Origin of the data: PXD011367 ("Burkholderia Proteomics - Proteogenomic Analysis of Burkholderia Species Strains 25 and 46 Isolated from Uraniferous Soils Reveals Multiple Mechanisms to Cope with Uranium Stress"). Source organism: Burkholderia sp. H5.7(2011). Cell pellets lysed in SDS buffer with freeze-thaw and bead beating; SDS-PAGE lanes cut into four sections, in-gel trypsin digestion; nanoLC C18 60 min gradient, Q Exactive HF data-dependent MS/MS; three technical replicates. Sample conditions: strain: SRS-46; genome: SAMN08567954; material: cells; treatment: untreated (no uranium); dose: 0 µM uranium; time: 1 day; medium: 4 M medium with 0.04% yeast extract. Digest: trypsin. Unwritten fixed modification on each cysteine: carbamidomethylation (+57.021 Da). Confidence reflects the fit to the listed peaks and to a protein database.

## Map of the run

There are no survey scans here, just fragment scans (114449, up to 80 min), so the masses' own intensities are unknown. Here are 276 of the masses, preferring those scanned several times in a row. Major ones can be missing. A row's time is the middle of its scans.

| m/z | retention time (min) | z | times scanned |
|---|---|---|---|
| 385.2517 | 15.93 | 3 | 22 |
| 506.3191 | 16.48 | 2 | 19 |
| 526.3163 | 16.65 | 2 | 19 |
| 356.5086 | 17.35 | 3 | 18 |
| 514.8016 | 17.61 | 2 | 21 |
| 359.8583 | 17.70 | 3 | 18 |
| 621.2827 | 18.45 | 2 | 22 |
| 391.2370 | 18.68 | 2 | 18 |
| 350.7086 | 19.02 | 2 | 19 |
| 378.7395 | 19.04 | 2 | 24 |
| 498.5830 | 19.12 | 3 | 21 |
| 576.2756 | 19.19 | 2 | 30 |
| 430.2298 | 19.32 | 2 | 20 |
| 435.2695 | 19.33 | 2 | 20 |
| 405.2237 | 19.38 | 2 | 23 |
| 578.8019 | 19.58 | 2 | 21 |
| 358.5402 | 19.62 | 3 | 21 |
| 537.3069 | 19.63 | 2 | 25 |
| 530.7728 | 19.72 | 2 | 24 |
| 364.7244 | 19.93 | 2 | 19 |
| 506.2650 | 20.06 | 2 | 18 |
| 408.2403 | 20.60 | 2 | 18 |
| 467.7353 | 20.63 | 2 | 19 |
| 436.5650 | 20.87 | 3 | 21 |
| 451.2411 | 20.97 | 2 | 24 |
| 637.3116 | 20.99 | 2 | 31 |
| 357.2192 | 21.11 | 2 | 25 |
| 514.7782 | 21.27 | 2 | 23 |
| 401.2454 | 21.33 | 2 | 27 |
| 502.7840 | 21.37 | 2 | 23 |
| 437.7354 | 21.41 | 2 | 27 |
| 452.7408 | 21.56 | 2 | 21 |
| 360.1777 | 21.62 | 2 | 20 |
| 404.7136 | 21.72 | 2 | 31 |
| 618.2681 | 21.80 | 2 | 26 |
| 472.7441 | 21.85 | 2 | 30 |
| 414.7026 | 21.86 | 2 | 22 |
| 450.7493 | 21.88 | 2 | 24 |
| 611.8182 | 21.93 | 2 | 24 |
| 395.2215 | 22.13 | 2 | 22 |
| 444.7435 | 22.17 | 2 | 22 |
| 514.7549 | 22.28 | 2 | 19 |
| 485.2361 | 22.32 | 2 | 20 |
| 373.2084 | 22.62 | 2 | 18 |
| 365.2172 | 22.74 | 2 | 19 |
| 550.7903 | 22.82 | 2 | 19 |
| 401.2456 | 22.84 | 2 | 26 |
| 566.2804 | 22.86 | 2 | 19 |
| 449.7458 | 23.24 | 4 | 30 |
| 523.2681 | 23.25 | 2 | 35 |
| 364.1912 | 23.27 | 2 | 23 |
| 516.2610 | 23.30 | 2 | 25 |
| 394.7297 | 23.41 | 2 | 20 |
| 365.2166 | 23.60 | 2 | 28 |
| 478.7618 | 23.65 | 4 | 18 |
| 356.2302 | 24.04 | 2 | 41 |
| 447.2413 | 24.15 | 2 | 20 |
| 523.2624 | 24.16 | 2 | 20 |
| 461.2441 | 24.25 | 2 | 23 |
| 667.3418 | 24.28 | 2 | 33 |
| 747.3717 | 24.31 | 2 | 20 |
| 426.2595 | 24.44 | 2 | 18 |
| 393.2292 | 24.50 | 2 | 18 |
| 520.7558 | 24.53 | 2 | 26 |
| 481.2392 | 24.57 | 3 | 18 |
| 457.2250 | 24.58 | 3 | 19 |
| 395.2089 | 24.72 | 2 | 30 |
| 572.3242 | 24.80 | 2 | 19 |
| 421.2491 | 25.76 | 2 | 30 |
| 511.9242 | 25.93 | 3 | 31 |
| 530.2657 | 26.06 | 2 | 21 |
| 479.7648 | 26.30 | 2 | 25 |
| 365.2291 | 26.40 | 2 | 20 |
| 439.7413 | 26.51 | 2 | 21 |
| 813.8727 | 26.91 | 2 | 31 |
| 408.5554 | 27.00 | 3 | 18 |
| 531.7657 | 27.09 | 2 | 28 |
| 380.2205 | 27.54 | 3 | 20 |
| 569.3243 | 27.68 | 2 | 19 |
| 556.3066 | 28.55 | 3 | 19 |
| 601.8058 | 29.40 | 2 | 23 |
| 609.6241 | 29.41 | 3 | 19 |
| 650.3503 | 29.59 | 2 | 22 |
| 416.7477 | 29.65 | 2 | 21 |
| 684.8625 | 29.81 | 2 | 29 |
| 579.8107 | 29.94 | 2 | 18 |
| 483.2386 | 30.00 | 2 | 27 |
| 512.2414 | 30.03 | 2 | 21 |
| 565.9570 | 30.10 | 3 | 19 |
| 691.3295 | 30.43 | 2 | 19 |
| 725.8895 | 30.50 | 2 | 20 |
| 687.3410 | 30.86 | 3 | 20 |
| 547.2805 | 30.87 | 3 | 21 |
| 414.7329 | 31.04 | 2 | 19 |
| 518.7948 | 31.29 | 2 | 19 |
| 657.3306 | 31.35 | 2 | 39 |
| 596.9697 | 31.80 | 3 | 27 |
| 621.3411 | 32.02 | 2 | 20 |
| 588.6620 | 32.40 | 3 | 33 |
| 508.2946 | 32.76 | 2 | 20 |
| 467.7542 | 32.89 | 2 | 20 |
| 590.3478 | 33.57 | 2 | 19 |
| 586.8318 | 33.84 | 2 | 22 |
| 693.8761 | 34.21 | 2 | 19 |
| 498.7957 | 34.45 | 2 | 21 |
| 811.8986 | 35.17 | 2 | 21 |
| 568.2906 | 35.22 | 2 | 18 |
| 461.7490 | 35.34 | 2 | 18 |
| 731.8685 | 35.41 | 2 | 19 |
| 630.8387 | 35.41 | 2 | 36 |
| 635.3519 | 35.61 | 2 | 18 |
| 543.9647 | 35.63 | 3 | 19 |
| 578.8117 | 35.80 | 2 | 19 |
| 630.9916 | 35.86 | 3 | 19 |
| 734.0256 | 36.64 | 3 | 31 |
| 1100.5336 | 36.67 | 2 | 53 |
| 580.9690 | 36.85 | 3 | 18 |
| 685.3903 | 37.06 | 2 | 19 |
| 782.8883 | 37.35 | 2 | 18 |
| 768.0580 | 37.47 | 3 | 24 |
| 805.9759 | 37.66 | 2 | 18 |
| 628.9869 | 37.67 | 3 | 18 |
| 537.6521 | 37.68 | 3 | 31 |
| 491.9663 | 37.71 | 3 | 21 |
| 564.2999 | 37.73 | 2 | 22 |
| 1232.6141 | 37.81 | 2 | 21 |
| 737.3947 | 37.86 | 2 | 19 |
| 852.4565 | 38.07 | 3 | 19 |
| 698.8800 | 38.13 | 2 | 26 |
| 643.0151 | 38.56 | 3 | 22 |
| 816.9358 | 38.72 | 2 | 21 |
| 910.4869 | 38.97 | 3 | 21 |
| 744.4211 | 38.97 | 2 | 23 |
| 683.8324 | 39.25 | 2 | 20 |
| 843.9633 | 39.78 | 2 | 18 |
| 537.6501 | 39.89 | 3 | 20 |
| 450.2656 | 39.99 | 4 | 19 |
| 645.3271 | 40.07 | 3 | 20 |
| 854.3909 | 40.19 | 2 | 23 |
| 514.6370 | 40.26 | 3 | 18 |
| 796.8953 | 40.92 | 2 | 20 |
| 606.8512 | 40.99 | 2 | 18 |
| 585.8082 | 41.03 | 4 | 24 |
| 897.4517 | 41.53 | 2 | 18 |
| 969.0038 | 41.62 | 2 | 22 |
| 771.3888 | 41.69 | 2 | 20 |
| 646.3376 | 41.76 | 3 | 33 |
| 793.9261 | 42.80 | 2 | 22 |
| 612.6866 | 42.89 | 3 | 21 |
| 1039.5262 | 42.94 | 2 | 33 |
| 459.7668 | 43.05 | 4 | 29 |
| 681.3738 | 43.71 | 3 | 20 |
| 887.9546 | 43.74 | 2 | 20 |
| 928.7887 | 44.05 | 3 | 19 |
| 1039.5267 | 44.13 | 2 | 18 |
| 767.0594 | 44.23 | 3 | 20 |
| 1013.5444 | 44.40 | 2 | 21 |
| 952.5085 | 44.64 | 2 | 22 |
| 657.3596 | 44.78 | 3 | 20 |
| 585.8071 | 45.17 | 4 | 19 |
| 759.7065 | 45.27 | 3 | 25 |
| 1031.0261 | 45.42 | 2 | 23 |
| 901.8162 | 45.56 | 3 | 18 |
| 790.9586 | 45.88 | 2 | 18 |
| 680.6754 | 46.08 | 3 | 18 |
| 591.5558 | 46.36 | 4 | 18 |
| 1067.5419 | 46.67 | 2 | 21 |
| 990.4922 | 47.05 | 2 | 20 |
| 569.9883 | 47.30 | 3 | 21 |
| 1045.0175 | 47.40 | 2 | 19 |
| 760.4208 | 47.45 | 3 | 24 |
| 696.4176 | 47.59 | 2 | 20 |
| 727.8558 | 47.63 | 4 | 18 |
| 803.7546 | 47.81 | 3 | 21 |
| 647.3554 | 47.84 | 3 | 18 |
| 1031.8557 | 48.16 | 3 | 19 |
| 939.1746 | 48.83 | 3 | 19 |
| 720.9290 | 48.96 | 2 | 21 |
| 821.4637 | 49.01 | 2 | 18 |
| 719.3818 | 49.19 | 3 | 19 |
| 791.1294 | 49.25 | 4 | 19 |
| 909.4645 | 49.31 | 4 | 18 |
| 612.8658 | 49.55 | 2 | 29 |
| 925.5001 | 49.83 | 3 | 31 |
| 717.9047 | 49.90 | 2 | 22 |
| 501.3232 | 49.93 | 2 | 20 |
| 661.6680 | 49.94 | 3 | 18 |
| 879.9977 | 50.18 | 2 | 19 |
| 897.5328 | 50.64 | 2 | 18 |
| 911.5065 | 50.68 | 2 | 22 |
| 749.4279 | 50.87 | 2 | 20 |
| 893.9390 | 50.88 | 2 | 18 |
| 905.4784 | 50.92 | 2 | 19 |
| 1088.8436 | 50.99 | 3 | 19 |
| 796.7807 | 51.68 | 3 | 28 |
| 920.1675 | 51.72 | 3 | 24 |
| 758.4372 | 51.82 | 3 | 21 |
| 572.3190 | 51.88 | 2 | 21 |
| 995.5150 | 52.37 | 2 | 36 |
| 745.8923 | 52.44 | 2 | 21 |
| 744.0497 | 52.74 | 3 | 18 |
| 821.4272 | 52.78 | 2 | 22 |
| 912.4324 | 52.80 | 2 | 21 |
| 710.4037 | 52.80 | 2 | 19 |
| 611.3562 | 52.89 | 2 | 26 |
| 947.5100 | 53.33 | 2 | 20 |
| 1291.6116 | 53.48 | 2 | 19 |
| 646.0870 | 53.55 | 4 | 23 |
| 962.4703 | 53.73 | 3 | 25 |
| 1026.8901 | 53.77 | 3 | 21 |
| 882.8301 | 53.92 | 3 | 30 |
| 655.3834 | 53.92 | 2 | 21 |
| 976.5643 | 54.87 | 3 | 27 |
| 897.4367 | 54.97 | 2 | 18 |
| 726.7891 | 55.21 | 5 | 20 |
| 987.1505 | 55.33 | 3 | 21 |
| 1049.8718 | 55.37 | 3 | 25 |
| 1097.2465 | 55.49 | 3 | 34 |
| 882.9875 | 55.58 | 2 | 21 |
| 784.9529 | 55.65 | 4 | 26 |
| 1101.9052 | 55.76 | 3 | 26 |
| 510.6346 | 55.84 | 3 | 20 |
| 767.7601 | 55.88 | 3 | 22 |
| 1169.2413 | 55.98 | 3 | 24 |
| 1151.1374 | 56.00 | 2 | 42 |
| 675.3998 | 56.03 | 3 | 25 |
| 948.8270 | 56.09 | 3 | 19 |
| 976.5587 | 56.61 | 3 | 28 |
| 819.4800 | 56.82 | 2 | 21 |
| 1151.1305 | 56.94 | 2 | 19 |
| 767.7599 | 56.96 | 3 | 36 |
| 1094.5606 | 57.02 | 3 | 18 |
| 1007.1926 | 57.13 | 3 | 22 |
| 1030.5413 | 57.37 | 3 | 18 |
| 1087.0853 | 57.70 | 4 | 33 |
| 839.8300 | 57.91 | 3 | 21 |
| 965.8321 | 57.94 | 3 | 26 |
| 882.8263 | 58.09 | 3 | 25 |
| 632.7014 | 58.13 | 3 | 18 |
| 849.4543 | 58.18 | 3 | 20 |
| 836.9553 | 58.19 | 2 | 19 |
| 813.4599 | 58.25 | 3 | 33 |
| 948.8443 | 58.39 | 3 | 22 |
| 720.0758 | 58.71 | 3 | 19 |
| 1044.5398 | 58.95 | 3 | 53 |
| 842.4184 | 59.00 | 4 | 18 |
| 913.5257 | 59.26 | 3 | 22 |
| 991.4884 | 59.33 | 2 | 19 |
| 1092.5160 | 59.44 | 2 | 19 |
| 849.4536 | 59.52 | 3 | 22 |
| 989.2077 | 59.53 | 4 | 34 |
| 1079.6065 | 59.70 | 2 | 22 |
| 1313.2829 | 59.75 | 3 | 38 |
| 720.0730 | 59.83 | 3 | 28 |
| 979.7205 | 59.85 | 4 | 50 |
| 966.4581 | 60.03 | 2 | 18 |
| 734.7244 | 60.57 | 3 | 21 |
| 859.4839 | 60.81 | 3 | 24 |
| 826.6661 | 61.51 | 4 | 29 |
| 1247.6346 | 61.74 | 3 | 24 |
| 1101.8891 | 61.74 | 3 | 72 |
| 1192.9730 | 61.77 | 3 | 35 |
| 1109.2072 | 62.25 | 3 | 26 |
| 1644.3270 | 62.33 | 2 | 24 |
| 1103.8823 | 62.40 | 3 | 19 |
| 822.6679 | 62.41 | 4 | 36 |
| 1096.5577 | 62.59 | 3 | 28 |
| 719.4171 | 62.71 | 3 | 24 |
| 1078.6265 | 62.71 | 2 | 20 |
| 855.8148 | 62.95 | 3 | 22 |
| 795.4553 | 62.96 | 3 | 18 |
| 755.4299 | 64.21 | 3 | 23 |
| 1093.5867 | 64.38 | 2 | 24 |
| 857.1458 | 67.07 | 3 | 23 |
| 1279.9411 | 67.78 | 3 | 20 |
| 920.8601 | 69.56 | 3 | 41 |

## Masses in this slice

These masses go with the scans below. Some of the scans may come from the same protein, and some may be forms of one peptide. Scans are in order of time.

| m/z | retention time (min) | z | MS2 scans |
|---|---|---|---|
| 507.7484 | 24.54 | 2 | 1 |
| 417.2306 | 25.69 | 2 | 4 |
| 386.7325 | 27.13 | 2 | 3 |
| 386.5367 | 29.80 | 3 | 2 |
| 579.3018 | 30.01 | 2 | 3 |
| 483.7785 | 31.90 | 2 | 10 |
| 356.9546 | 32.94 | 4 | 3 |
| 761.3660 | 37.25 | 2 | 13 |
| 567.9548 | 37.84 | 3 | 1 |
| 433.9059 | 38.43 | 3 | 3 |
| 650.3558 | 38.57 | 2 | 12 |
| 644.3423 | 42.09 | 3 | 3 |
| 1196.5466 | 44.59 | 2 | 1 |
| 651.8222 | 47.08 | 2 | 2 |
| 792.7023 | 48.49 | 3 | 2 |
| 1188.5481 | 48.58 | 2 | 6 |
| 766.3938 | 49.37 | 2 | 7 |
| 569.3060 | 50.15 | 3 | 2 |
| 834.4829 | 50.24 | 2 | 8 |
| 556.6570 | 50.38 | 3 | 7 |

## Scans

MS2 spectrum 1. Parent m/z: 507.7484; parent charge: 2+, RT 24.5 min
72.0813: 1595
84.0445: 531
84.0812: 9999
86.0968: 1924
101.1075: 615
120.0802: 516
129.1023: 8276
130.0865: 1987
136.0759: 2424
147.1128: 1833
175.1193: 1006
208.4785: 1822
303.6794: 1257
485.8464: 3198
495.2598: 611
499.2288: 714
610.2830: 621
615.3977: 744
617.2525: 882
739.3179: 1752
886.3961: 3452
Matched peaks:
E-18 immonium: 84.0445
K-17 immonium: 84.0812
a(1): 101.1075
F immonium: 120.0802
y(1)-18: 129.1023
y(1)-17: 130.0865
Y immonium: 136.0759
y(1): 147.1128
y(4): 495.2598
precursor-17(2+): 499.2288
y(5): 610.2830
b(5)-17: 617.2525
y(6): 739.3179
y(7): 886.3961
Assignment: KFEDNYAK [0.99]
Protein: Aconitate hydratase (acnA, A0A117XV76, Burkholderia ubonensis)

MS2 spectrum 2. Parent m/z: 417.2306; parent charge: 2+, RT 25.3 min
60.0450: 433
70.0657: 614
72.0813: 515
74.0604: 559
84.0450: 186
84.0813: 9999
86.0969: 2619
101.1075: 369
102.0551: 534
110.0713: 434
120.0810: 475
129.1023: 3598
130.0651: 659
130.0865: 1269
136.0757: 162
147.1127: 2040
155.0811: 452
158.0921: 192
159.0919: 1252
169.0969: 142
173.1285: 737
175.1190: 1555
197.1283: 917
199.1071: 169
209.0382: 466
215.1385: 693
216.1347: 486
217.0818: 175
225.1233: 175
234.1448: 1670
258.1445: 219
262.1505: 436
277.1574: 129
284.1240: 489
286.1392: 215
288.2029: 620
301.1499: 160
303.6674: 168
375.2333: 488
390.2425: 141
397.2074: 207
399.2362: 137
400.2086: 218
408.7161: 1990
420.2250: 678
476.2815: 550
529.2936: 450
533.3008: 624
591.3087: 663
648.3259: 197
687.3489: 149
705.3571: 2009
Matched peaks:
S immonium: 60.0450
K-17 immonium: 84.0813
L/I immonium: 86.0969
a(1): 101.1075
y(1)-18: 129.1023
y(1)-17: 130.0865
y(1): 147.1127
W immonium: 159.0919
b(2)-17: 169.0969
b(4)-17(2+): 199.1071
y(2)-18: 216.1347
y(2): 234.1448
b(3)-17: 284.1240
internal-GDL: 286.1392
b(3): 301.1499
b(4)-17: 397.2074
precursor-17(2+): 408.7161
y(3): 420.2250
y(4): 533.3008
y(5): 648.3259
b(6): 687.3489
y(6): 705.3571
Assignment: KGDLWSK [0.99]
Protein: Aconitate hydratase (acnA, A0A117XV76, Burkholderia ubonensis)

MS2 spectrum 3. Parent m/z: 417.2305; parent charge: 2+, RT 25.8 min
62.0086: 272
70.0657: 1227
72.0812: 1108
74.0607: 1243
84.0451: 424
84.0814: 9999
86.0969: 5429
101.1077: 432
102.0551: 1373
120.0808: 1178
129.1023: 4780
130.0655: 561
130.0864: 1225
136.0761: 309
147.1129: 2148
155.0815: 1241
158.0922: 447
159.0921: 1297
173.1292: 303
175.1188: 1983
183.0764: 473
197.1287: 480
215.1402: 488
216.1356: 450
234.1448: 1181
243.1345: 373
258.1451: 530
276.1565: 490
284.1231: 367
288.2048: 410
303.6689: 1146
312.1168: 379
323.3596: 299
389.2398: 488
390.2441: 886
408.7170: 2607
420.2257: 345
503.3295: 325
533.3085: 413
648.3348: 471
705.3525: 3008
The same precursor as scan 2 and at about the same time. The peaks in common include that scan's y(1), y(2), y(3), y(4), y(5) and y(6).
Matched peaks:
K-17 immonium: 84.0814
L/I immonium: 86.0969
a(1): 101.1077
y(1)-18: 129.1023
y(1)-17: 130.0864
y(1): 147.1129
W immonium: 159.0921
y(2)-18: 216.1356
y(2): 234.1448
b(3)-17: 284.1231
precursor-17(2+): 408.7170
y(3): 420.2257
y(4): 533.3085
y(5): 648.3348
y(6): 705.3525
Assignment: KGDLWSK [0.99]
Protein: Aconitate hydratase (acnA, A0A117XV76, Burkholderia ubonensis)

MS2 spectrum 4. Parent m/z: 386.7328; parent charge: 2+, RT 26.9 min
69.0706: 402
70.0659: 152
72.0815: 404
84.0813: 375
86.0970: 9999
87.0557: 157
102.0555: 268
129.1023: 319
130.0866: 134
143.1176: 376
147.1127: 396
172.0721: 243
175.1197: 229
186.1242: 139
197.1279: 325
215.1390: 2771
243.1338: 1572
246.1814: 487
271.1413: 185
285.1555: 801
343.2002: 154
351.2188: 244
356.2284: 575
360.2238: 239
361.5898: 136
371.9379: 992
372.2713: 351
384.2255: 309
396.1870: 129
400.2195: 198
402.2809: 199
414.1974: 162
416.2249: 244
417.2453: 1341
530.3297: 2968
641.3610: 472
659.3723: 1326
Matched peaks:
V immonium: 72.0815
K-17 immonium: 84.0813
L/I immonium: 86.0970
N immonium: 87.0557
E immonium: 102.0555
y(1)-18: 129.1023
y(1)-17: 130.0866
y(1): 147.1127
internal-GN: 172.0721
a(2): 215.1390
b(2): 243.1338
y(2): 246.1814
internal-GNV: 271.1413
internal-IGN: 285.1555
y(3)-17: 343.2002
y(3): 360.2238
internal-IGNV: 384.2255
y(4)-17: 400.2195
internal-EIGN: 414.1974
y(4): 417.2453
y(5): 530.3297
y(6)-18: 641.3610
y(6): 659.3723
Assignment: IEIGNVK [0.99]
Protein: Aconitate hydratase (acnA, A0A117XV76, Burkholderia ubonensis)

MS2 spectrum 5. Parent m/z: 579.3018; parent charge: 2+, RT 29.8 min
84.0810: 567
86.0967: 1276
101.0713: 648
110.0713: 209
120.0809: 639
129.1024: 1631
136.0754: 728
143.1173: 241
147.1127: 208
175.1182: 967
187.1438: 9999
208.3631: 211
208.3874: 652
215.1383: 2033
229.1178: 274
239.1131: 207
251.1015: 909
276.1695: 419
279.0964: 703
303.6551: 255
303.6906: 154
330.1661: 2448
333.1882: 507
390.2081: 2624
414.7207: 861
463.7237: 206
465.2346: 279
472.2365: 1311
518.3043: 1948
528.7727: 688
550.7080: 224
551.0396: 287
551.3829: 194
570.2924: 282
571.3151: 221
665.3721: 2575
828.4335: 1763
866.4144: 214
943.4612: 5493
Matched peaks:
K-17 immonium: 84.0810
L/I immonium: 86.0967
F immonium: 120.0809
Y immonium: 136.0754
y(1): 175.1182
a(2): 187.1438
b(2): 215.1383
internal-ID: 229.1178
internal-DY-28: 251.1015
internal-FK: 276.1695
internal-DY: 279.0964
b(3): 330.1661
y(3): 333.1882
y(4): 390.2081
y(7)(2+): 414.7207
y(8)-17(2+): 463.7237
y(8)(2+): 472.2365
y(5): 518.3043
y(9)(2+): 528.7727
precursor-18(2+): 570.2924
y(6): 665.3721
y(7): 828.4335
y(8): 943.4612
Assignment: TIDYFKGTGR [0.99]
Protein: Aconitate hydratase (acnA, A0A117XV76, Burkholderia ubonensis)

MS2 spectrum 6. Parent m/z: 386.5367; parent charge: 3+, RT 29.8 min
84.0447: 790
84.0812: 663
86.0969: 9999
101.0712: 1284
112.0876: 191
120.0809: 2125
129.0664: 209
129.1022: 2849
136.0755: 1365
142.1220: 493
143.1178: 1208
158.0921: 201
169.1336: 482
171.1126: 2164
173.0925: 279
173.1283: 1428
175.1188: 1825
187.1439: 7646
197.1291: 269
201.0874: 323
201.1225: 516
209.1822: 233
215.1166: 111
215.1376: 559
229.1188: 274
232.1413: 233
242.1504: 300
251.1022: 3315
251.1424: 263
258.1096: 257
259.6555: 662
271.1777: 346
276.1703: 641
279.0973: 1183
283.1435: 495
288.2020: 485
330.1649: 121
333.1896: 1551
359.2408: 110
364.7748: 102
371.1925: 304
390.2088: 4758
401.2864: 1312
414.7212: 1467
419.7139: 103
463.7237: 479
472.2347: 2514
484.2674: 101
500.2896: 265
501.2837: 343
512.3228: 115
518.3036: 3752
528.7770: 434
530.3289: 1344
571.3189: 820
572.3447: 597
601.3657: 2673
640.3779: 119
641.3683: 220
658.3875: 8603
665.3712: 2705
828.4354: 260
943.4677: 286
Same neutral mass as scan 5, in a different charge state and at about the same time. The peaks in common include scan 5's y(4), y(5), y(6), y(7), y(7)(2+), y(8), y(8)(2+) and y(9)(2+).
Matched peaks:
K-17 immonium: 84.0812
L/I immonium: 86.0969
R-17 immonium: 112.0876
F immonium: 120.0809
Y immonium: 136.0755
y(1)-17: 158.0921
y(1): 175.1188
a(2): 187.1439
b(2)-18: 197.1291
internal-ID-28: 201.1225
y(2)-17: 215.1166
b(2): 215.1376
internal-ID: 229.1188
y(2): 232.1413
internal-DY-28: 251.1022
y(5)-17(2+): 251.1424
y(5)(2+): 259.6555
internal-FK: 276.1703
internal-DY: 279.0973
b(3): 330.1649
y(3): 333.1896
y(4): 390.2088
y(7)(2+): 414.7212
y(8)-17(2+): 463.7237
y(8)(2+): 472.2347
y(5)-18: 500.2896
y(5): 518.3036
y(9)(2+): 528.7770
y(6): 665.3712
y(7): 828.4354
y(8): 943.4677
Assignment: TIDYFKGTGR [0.99]
Protein: Aconitate hydratase (acnA, A0A117XV76, Burkholderia ubonensis)

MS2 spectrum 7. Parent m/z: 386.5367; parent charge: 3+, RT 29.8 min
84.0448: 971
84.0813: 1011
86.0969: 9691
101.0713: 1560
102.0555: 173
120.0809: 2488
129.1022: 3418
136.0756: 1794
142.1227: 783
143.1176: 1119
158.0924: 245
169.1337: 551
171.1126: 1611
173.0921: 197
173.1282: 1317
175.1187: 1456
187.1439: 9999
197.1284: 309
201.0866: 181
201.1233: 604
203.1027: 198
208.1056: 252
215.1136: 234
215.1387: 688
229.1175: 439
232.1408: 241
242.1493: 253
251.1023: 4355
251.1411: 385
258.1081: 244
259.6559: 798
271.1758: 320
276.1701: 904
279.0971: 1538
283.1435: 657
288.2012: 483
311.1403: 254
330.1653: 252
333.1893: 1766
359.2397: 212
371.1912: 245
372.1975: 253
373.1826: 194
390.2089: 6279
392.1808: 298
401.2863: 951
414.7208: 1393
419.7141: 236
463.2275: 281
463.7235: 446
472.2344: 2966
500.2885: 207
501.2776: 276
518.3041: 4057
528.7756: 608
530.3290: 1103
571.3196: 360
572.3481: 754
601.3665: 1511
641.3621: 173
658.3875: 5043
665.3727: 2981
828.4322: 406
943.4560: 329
The same precursor as scan 6 and at about the same time. Recurring here: that scan's y(5), y(5)(2+), y(6), y(7), y(7)(2+), y(8), y(8)(2+) and y(9)(2+).
Matched peaks:
K-17 immonium: 84.0813
L/I immonium: 86.0969
F immonium: 120.0809
Y immonium: 136.0756
y(1)-17: 158.0924
y(1): 175.1187
a(2): 187.1439
b(2)-18: 197.1284
internal-ID-28: 201.1233
y(2)-17: 215.1136
b(2): 215.1387
internal-ID: 229.1175
y(2): 232.1408
internal-DY-28: 251.1023
y(5)-17(2+): 251.1411
y(5)(2+): 259.6559
internal-FK: 276.1701
internal-DY: 279.0971
internal-YF-28: 283.1435
internal-YF: 311.1403
b(3): 330.1653
y(3): 333.1893
y(4)-18: 372.1975
y(4)-17: 373.1826
y(4): 390.2089
internal-IDY: 392.1808
y(7)(2+): 414.7208
y(8)-18(2+): 463.2275
y(8)-17(2+): 463.7235
y(8)(2+): 472.2344
y(5)-18: 500.2885
y(5)-17: 501.2776
y(5): 518.3041
y(9)(2+): 528.7756
y(6): 665.3727
y(7): 828.4322
y(8): 943.4560
Assignment: TIDYFKGTGR [0.99]
Protein: Aconitate hydratase (acnA, A0A117XV76, Burkholderia ubonensis)

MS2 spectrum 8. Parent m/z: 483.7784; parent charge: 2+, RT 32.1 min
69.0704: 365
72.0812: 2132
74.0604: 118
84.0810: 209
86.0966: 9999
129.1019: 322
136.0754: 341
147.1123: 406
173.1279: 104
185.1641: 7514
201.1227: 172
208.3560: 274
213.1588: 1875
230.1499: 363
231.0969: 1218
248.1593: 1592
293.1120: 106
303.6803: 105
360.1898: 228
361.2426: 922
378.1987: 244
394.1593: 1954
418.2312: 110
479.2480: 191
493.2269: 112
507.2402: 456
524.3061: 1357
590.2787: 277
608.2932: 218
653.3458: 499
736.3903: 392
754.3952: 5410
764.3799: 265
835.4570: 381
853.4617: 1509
Matched peaks:
V immonium: 72.0812
T immonium: 74.0604
K-17 immonium: 84.0810
L/I immonium: 86.0966
y(1)-18: 129.1019
Y immonium: 136.0754
y(1): 147.1123
internal-VT-28: 173.1279
a(2): 185.1641
internal-VT: 201.1227
b(2): 213.1588
y(2)-18: 230.1499
internal-TE: 231.0969
y(2): 248.1593
internal-EY: 293.1120
internal-YLT-18: 360.1898
y(3): 361.2426
internal-YLT: 378.1987
internal-TEY: 394.1593
y(7)-18(2+): 418.2312
internal-VTEY: 493.2269
internal-TEYL: 507.2402
y(4): 524.3061
y(5): 653.3458
y(6)-18: 736.3903
y(6): 754.3952
y(7)-18: 835.4570
y(7): 853.4617
Assignment: IVTEYLTK [0.99]
Protein: Aconitate hydratase (acnA, A0A117XV76, Burkholderia ubonensis)

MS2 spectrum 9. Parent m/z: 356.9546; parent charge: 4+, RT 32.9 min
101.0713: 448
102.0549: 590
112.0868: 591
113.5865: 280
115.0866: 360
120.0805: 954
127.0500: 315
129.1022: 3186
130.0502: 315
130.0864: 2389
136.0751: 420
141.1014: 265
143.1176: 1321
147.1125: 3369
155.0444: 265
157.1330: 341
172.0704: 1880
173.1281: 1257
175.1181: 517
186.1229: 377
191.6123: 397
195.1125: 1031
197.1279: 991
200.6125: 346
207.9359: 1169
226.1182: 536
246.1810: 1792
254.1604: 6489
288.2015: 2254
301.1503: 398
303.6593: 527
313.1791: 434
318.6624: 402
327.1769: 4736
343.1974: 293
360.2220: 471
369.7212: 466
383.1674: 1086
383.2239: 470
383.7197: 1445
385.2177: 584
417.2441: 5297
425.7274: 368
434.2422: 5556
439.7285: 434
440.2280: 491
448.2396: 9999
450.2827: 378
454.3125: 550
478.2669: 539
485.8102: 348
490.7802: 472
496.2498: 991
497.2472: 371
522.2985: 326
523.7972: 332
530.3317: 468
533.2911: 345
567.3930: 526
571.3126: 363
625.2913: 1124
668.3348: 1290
Against scan 4, the neutral mass is about 652.34 Da heavier. The peaks in common include that scan's y(1), y(2), y(3), y(4) and y(5).
Matched peaks:
Q immonium: 101.0713
E immonium: 102.0549
R-17 immonium: 112.0868
y(1)-18: 129.1022
y(1)-17: 130.0864
y(1): 147.1125
internal-GN: 172.0704
b(3)(2+): 191.6123
y(4)-17(2+): 200.6125
internal-PQ: 226.1182
y(2): 246.1810
b(2): 254.1604
b(5)-17(2+): 318.6624
b(5)(2+): 327.1769
y(3)-17: 343.1974
y(3): 360.2220
b(6)(2+): 383.7197
internal-DRI: 385.2177
y(4): 417.2441
b(7)-17(2+): 439.7285
b(7)(2+): 448.2396
b(4): 497.2472
y(9)(2+): 522.2985
y(5): 530.3317
b(9)(2+): 533.2911
Assignment: RPQDRIEIGNVK [0.99]
Protein: Aconitate hydratase (acnA, A0A117XV76, Burkholderia ubonensis)

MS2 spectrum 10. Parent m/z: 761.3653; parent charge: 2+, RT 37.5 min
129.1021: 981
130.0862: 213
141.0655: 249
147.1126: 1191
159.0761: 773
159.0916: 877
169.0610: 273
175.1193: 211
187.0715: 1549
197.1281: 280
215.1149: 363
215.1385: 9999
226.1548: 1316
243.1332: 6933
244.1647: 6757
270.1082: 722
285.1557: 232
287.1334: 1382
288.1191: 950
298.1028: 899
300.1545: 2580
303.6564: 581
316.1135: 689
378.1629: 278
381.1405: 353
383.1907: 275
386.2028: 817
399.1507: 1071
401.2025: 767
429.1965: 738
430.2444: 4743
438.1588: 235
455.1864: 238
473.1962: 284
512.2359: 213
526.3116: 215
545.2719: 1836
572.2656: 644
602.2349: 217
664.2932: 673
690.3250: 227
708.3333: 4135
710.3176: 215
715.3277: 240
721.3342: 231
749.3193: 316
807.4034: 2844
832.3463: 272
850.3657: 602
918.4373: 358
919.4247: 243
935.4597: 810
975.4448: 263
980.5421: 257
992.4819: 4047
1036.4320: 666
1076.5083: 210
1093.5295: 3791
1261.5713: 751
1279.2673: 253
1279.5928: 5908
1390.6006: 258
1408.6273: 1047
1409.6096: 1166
Matched peaks: -
Assignment: no peptide assigned

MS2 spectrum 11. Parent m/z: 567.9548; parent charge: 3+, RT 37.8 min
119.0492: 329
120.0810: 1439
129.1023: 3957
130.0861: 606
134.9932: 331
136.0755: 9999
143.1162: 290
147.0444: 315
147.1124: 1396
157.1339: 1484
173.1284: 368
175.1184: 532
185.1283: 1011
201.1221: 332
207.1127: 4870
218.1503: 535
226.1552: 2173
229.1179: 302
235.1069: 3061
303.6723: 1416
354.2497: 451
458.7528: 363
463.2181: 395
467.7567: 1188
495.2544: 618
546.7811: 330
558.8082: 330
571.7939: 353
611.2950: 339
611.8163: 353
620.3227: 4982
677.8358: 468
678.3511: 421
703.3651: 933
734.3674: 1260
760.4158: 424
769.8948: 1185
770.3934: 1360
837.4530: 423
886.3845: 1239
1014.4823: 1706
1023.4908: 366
Against scan 1, this peptide measures about 687.36 Da heavier. Shared peaks include scan 1's y(1), y(4) and y(7).
Matched peaks:
F immonium: 120.0810
y(1)-18: 129.1023
y(1)-17: 130.0861
Y immonium: 136.0755
y(1): 147.1124
internal-AL-28: 157.1339
internal-AL: 185.1283
y(2)-17: 201.1221
a(2): 207.1127
y(2): 218.1503
internal-PK: 226.1552
internal-LD: 229.1179
b(2): 235.1069
internal-PKK: 354.2497
b(4): 463.2181
y(4): 495.2544
b(9)(2+): 546.7811
y(9)(2+): 571.7939
y(10)-17(2+): 611.8163
y(10)(2+): 620.3227
y(11)(2+): 677.8358
y(12)(2+): 734.3674
y(13)(2+): 769.8948
y(13)(2+) iso1: 770.3934
y(7): 886.3845
y(8): 1014.4823
Assignment: YALDPKKFEDNYAK [0.99]
Protein: Aconitate hydratase (acnA, A0A117XV76, Burkholderia ubonensis)

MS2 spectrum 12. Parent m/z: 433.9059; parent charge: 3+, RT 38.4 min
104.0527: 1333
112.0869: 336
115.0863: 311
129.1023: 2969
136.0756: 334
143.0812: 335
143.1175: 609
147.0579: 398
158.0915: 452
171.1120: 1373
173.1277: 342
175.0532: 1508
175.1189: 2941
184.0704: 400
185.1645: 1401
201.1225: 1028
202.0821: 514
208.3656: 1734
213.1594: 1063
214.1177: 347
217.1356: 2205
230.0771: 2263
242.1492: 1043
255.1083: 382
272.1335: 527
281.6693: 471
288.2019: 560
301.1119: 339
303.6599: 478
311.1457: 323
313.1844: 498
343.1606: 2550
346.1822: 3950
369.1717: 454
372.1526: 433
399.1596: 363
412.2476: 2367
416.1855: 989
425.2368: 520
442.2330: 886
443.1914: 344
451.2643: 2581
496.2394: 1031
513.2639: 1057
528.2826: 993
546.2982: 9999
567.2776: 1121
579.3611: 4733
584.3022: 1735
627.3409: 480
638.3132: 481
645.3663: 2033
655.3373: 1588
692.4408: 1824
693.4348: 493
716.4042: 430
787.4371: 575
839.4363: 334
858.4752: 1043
Matched peaks:
R-17 immonium: 112.0869
internal-AA-28: 115.0863
internal-AA: 143.0812
internal-VA-28: 143.1175
y(1)-17: 158.0915
internal-VA: 171.1120
internal-LS-28: 173.1277
y(1): 175.1189
internal-IV-28: 185.1645
internal-LS: 201.1225
a(2): 202.0821
internal-IV: 213.1594
internal-AAA: 214.1177
b(2): 230.0771
internal-VAA: 242.1492
y(2)-17: 272.1335
internal-VAAA: 313.1844
b(3): 343.1606
y(3): 346.1822
y(4)-17: 416.1855
b(4): 442.2330
b(5)-17: 496.2394
b(5): 513.2639
y(5)-18: 528.2826
y(5): 546.2982
b(6)-17: 567.2776
b(6): 584.3022
a(7): 627.3409
b(7)-17: 638.3132
y(6): 645.3663
b(7): 655.3373
y(7): 716.4042
y(8): 787.4371
y(9): 858.4752
Assignment: NDIVAAAVLSGNR [0.50]; or NDLVAAAVLSGNR [0.50]
Leucine and isoleucine cannot be told apart here.
Protein: Aconitate hydratase (acnA, A0A117XV76, Burkholderia ubonensis)

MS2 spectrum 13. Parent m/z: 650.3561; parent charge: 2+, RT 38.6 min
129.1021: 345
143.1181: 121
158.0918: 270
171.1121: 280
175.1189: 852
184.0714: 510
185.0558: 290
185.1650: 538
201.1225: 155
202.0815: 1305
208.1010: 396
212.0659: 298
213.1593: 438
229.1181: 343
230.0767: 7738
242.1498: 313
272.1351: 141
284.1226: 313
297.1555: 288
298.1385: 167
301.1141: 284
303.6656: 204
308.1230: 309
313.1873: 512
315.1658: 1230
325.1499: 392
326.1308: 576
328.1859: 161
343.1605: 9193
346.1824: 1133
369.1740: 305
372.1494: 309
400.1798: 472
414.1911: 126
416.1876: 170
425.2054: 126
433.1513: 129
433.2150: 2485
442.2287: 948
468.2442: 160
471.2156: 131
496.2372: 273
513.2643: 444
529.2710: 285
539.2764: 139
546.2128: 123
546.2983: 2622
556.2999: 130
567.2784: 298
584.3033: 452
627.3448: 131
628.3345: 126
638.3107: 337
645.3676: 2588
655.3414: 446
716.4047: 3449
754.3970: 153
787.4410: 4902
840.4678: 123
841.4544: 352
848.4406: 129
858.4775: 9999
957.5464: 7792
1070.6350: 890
Matched peaks:
internal-VA-28: 143.1181
y(1)-17: 158.0918
internal-VA: 171.1121
y(1): 175.1189
internal-IV-28: 185.1650
internal-LS: 201.1225
a(2): 202.0815
b(2)-18: 212.0659
internal-IV: 213.1593
internal-DI: 229.1181
b(2): 230.0767
internal-VAA: 242.1498
y(2)-17: 272.1351
internal-VAAA: 313.1873
a(3): 315.1658
b(3)-18: 325.1499
b(3)-17: 326.1308
internal-DIV: 328.1859
b(3): 343.1605
y(3): 346.1824
y(4)-17: 416.1876
b(4)-17: 425.2054
y(4): 433.2150
b(4): 442.2287
b(5)-17: 496.2372
b(5): 513.2643
y(5)-17: 529.2710
y(5): 546.2983
b(6)-17: 567.2784
b(6): 584.3033
a(7): 627.3448
y(6)-17: 628.3345
b(7)-17: 638.3107
y(6): 645.3676
b(7): 655.3414
y(7): 716.4047
y(8): 787.4410
y(9)-18: 840.4678
y(9)-17: 841.4544
y(9): 858.4775
y(10): 957.5464
y(11): 1070.6350
Assignment: NDIVAAAVLSGNR [0.50]; or NDLVAAAVLSGNR [0.50]
Leucine and isoleucine cannot be told apart here.
Protein: Aconitate hydratase (acnA, A0A117XV76, Burkholderia ubonensis)

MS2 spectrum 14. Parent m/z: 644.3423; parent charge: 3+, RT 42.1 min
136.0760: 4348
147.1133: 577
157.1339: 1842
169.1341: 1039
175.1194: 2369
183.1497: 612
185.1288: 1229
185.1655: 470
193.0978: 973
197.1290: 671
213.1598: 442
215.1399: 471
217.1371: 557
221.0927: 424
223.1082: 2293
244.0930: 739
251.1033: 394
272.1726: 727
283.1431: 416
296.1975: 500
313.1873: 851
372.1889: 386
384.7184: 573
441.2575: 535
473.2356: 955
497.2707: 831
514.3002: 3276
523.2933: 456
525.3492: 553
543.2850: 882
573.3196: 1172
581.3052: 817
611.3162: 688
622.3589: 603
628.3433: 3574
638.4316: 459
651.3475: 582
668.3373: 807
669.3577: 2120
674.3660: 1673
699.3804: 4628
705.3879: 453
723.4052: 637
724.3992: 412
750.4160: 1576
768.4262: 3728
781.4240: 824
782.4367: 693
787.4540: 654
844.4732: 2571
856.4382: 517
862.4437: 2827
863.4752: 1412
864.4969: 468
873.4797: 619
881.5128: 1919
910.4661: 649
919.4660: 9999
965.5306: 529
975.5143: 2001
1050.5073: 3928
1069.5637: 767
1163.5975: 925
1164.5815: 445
Matched peaks: -
Assignment: unassigned

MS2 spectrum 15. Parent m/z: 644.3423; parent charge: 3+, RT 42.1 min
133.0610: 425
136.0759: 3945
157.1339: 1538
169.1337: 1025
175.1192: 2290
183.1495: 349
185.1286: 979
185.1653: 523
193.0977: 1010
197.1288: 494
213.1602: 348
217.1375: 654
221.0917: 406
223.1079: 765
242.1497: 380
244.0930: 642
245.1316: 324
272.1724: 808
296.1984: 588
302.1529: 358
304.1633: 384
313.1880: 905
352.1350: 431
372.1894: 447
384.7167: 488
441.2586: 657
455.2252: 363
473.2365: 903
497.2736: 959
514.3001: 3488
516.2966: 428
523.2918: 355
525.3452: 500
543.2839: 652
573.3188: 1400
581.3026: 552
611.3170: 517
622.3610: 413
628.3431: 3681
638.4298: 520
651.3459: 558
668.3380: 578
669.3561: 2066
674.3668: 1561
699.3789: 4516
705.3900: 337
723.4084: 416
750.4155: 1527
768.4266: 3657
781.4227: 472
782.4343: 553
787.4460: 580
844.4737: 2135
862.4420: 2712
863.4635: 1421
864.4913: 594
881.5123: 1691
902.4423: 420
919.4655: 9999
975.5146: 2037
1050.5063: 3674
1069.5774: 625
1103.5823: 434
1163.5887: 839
Matched peaks: -
Assignment: no confident match

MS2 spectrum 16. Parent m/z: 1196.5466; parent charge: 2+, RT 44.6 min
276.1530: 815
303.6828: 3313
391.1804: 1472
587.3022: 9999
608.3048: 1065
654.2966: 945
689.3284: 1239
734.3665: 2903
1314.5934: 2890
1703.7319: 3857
Matched peaks:
y(2): 276.1530
y(3): 391.1804
y(5): 587.3022
b(7): 689.3284
y(6): 734.3665
y(12): 1314.5934
y(15): 1703.7319
Assignment: ATIANM(ox)APEYGATM(ox)GFFPVDEK [0.90]
Protein: Aconitate hydratase (acnA, A0A117XV76, Burkholderia ubonensis)

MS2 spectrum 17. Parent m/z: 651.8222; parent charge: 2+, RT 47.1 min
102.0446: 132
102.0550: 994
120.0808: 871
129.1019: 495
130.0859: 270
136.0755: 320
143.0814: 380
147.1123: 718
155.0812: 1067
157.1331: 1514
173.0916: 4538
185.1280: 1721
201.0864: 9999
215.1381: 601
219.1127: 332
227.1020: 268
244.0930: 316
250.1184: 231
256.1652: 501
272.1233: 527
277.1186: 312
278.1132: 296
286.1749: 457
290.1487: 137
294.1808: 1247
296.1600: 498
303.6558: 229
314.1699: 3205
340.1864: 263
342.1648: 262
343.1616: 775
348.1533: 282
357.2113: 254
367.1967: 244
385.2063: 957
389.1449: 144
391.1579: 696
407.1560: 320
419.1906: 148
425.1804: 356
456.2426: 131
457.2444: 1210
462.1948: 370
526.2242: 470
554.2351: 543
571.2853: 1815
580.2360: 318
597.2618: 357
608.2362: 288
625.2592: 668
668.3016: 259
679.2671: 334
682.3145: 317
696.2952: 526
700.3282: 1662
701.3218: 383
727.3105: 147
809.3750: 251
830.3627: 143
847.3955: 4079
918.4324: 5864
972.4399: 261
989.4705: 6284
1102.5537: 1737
Matched peaks:
E immonium: 102.0550
F immonium: 120.0808
y(1)-18: 129.1019
y(1)-17: 130.0859
Y immonium: 136.0755
internal-AA: 143.0814
y(1): 147.1123
internal-IA-28: 157.1331
a(2): 173.0916
internal-IA: 185.1280
b(2): 201.0864
internal-AF: 219.1127
internal-EN: 244.0930
internal-NY-28: 250.1184
internal-IAA: 256.1652
internal-FE: 277.1186
internal-NY: 278.1132
a(3): 286.1749
internal-AAF: 290.1487
y(2): 294.1808
b(3)-18: 296.1600
b(3): 314.1699
internal-AFE: 348.1533
a(4): 357.2113
b(4)-18: 367.1967
b(4): 385.2063
internal-ENY-18: 389.1449
internal-FEN: 391.1579
internal-ENY: 407.1560
internal-AAFE: 419.1906
internal-NYF: 425.1804
b(5): 456.2426
y(3): 457.2444
internal-AFEN: 462.1948
y(4): 571.2853
y(5)-18: 682.3145
y(5): 700.3282
y(6)-17: 830.3627
y(6): 847.3955
y(7): 918.4324
y(8)-17: 972.4399
y(8): 989.4705
y(9): 1102.5537
Assignment: AEIAAFENYFK [0.99]
Protein: Aconitate hydratase (acnA, A0A117XV76, Burkholderia ubonensis)

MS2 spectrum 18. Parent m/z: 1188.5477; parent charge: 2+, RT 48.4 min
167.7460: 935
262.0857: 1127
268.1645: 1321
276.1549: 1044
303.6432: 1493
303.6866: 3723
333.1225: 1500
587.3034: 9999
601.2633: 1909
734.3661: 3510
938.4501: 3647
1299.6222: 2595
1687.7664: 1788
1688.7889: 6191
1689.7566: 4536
Relative to scan 16, the neutral mass is about 16.00 Da lighter. Shared peaks include that scan's y(2), y(5) and y(6). Moved by the same mass: that scan's y(15) to 1687.7664.
Matched peaks:
internal-NM(ox): 262.0857
b(3)-18: 268.1645
y(2): 276.1549
internal-ANM(ox): 333.1225
y(5): 587.3034
b(6)-17: 601.2633
y(6): 734.3661
y(8): 938.4501
y(15): 1687.7664
Assignment: ATIANM(ox)APEYGATMGFFPVDEK [0.60]; or something unlisted [0.40]
Protein: Aconitate hydratase (acnA, A0A117XV76, Burkholderia ubonensis), if the peptide is right

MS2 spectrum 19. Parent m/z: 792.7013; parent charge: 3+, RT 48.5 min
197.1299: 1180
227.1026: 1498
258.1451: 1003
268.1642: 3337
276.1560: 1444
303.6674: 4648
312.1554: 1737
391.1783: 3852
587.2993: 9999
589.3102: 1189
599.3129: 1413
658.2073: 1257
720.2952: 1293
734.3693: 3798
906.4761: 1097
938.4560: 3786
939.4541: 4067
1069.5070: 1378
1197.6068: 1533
Compared with scan 16, the neutral mass is about 16.00 Da lighter. Recurring here: scan 16's y(2), y(3), y(5) and y(6).
Matched peaks:
internal-PE: 227.1026
y(2)-18: 258.1451
b(3)-18: 268.1642
y(2): 276.1560
internal-PVD: 312.1554
y(3): 391.1783
y(5): 587.2993
y(6): 734.3693
y(8): 938.4560
y(8) iso1: 939.4541
y(9): 1069.5070
Assignment: ATIANM(ox)APEYGATMGFFPVDEK [0.80]; or ATIANMAPEYGATM(ox)GFFPVDEK [0.10]
Positional isomers that this scan does not fully resolve.
Protein: Aconitate hydratase (acnA, A0A117XV76, Burkholderia ubonensis)

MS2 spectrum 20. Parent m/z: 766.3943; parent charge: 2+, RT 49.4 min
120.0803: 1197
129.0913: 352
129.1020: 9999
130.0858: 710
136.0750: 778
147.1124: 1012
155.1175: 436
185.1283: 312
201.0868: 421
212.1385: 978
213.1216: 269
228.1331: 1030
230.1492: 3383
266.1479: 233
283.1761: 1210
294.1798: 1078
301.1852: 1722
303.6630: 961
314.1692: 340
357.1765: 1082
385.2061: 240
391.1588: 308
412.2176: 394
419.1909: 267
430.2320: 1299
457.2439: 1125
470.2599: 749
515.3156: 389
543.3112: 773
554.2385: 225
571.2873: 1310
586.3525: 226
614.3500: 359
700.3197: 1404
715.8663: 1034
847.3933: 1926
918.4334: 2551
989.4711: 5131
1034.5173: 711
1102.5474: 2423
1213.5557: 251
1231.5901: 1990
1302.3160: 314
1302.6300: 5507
Relative to scan 17, this peptide measures about 229.14 Da heavier. Recurring here: that scan's y(2), y(3), y(4), y(5), y(6), y(7), y(8) and y(9). Shifted by that mass: scan 17's b(2) to 430.2320 (b(4) here), b(3) to 543.3112 (b(5) here), b(4) to 614.3500 (b(6) here).
Matched peaks:
F immonium: 120.0803
y(1)-18: 129.1020
y(1)-17: 130.0858
Y immonium: 136.0750
y(1): 147.1124
internal-IA: 185.1283
internal-AE: 201.0868
b(2)-18: 212.1385
b(2)-17: 213.1216
b(2): 230.1492
b(3)-18: 283.1761
y(2): 294.1798
b(3): 301.1852
internal-AEI: 314.1692
internal-AEIA: 385.2061
internal-FEN: 391.1588
b(4)-18: 412.2176
internal-AAFE: 419.1909
b(4): 430.2320
y(3): 457.2439
a(5): 515.3156
b(5): 543.3112
y(4): 571.2873
a(6): 586.3525
b(6): 614.3500
y(5): 700.3197
y(12)(2+): 715.8663
y(6): 847.3933
y(7): 918.4334
y(8): 989.4711
y(9): 1102.5474
y(10): 1231.5901
y(11): 1302.6300
Assignment: TKAEIAAFENYFK [0.99]
Protein: Aconitate hydratase (acnA, A0A117XV76, Burkholderia ubonensis)

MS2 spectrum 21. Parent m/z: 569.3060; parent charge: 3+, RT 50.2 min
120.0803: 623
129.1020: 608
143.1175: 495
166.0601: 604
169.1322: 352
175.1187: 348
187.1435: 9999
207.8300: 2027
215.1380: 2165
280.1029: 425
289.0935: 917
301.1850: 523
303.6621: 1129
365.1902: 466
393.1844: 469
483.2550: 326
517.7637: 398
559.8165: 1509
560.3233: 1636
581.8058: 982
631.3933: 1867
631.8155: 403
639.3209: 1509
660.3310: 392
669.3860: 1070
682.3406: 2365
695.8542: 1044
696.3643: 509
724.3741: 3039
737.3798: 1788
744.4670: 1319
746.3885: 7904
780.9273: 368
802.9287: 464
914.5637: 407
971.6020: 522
Matched peaks:
y(1)-18: 129.1020
a(2): 187.1435
b(2): 215.1380
y(3): 301.1850
y(13)(2+): 639.3209
y(7): 669.3860
y(15)-18(2+): 737.3798
y(15)(2+): 746.3885
y(16)(2+): 802.9287
Assignment: TLTLDLATVAPSLAGPK plus a calcium ion in place of two protons (+37.947 Da), site not determined [0.40]; or something unlisted [0.60]
Protein: Aconitate hydratase (acnA, A0A117XV76, Burkholderia ubonensis), if the peptide is right

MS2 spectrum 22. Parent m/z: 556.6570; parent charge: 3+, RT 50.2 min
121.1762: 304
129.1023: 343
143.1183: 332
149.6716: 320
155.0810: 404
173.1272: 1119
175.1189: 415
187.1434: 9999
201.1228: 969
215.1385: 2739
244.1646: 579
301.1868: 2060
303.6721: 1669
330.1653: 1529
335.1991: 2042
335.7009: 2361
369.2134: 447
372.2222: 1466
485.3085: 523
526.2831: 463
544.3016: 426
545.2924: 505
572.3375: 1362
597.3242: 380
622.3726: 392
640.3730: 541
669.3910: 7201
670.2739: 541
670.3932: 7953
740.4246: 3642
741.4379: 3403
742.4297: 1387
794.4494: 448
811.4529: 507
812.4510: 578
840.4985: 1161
Matched peaks:
y(1)-18: 129.1023
internal-GP: 155.0810
internal-TV-28: 173.1272
a(2): 187.1434
internal-TV: 201.1228
b(2): 215.1385
y(2): 244.1646
y(3): 301.1868
internal-TLD: 330.1653
y(7)(2+): 335.1991
internal-TVAP: 369.2134
y(4): 372.2222
y(5): 485.3085
b(5)-18: 526.2831
b(5): 544.3016
y(6): 572.3375
y(7): 669.3910
y(8): 740.4246
b(8)-18: 811.4529
Assignment: TLTLDLATVAPSLAGPK [0.99]
Protein: Aconitate hydratase (acnA, A0A117XV76, Burkholderia ubonensis)

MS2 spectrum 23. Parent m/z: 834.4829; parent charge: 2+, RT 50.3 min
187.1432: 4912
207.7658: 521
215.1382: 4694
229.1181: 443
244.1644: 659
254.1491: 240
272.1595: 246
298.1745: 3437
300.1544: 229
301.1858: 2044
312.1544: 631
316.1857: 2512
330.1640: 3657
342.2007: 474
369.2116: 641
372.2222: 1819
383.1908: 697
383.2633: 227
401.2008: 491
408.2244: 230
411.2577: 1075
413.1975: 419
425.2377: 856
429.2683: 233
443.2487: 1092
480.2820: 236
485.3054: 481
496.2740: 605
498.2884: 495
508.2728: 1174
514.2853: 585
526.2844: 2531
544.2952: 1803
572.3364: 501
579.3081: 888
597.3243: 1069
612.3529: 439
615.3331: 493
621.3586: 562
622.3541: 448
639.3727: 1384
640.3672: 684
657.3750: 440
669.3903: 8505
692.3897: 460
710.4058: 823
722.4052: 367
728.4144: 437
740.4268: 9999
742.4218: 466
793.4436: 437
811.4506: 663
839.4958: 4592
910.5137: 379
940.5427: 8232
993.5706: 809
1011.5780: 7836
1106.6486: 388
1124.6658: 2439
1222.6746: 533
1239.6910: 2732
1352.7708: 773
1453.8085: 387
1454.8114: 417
Same neutral mass as scan 22, in a different charge state and at about the same time. Recurring here: scan 22's b(5), y(2), y(3), y(4), y(5), y(6), y(7) and y(8).
Matched peaks:
a(2): 187.1432
b(2): 215.1382
internal-LD: 229.1181
y(2): 244.1644
internal-ATV-18: 254.1491
internal-ATV: 272.1595
b(3)-18: 298.1745
internal-DLA: 300.1544
y(3): 301.1858
internal-TLD-18: 312.1544
b(3): 316.1857
internal-TLD: 330.1640
internal-LDL: 342.2007
internal-TVAP: 369.2116
y(4): 372.2222
internal-DLAT: 401.2008
b(4)-18: 411.2577
b(4): 429.2683
internal-LTLD: 443.2487
y(5): 485.3054
b(5)-18: 526.2844
b(5): 544.2952
y(6): 572.3364
b(6)-18: 639.3727
b(6): 657.3750
y(7): 669.3903
b(7)-18: 710.4058
b(7): 728.4144
y(8): 740.4268
b(8)-18: 811.4506
y(9): 839.4958
b(9)-18: 910.5137
y(10): 940.5427
y(11)-18: 993.5706
y(11): 1011.5780
y(12)-18: 1106.6486
y(12): 1124.6658
y(13): 1239.6910
y(14): 1352.7708
y(15): 1453.8085
y(15) iso1: 1454.8114
Assignment: TLTLDLATVAPSLAGPK [0.99]
Protein: Aconitate hydratase (acnA, A0A117XV76, Burkholderia ubonensis)

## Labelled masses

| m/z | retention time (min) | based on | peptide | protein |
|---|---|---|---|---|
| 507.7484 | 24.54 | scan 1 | KFEDNYAK | acnA |
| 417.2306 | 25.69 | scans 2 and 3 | KGDLWSK | acnA |
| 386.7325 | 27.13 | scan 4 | IEIGNVK | acnA |
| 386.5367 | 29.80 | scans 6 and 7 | TIDYFKGTGR | acnA |
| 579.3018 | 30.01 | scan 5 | TIDYFKGTGR | acnA |
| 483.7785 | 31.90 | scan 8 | IVTEYLTK | acnA |
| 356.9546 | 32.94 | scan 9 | RPQDRIEIGNVK | acnA |
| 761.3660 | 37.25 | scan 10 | unassigned | - |
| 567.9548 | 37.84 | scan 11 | YALDPKKFEDNYAK | acnA |
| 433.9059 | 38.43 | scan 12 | NDIVAAAVLSGNR (I or L uncertain) | acnA |
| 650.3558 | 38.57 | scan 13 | NDIVAAAVLSGNR (I or L uncertain) | acnA |
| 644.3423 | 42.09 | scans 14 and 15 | unassigned | - |
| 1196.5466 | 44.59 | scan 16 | ATIANM(ox)APEYGATM(ox)GFFPVDEK | acnA |
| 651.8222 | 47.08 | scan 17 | AEIAAFENYFK | acnA |
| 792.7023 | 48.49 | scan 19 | ATIANM(ox)APEYGATMGFFPVDEK (site uncertain) | acnA |
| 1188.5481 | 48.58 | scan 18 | ATIANM(ox)APEYGATMGFFPVDEK (uncertain) | acnA, if the peptide is right |
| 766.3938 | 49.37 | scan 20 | TKAEIAAFENYFK | acnA |
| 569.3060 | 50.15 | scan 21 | TLTLDLATVAPSLAGPK, carrying a calcium ion in place of two protons (+37.947 Da) at an undetermined site (only a guess) | acnA, if the peptide is right |
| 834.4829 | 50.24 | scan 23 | TLTLDLATVAPSLAGPK | acnA |
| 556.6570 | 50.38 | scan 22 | TLTLDLATVAPSLAGPK | acnA |

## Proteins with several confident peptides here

- Scans 1, 2, 3, 4, 5, 6, 7, 8, 9, 11, 12, 13, 16, 17, 19, 20, 22 and 23: 12 peptides of Aconitate hydratase (acnA, A0A117XV76, Burkholderia ubonensis). These scans cover residues 301-345, 363-391, 479-486, 526-538, 604-617 and 621-627 of its 905 residues. Scans 18 and 21 may belong here too.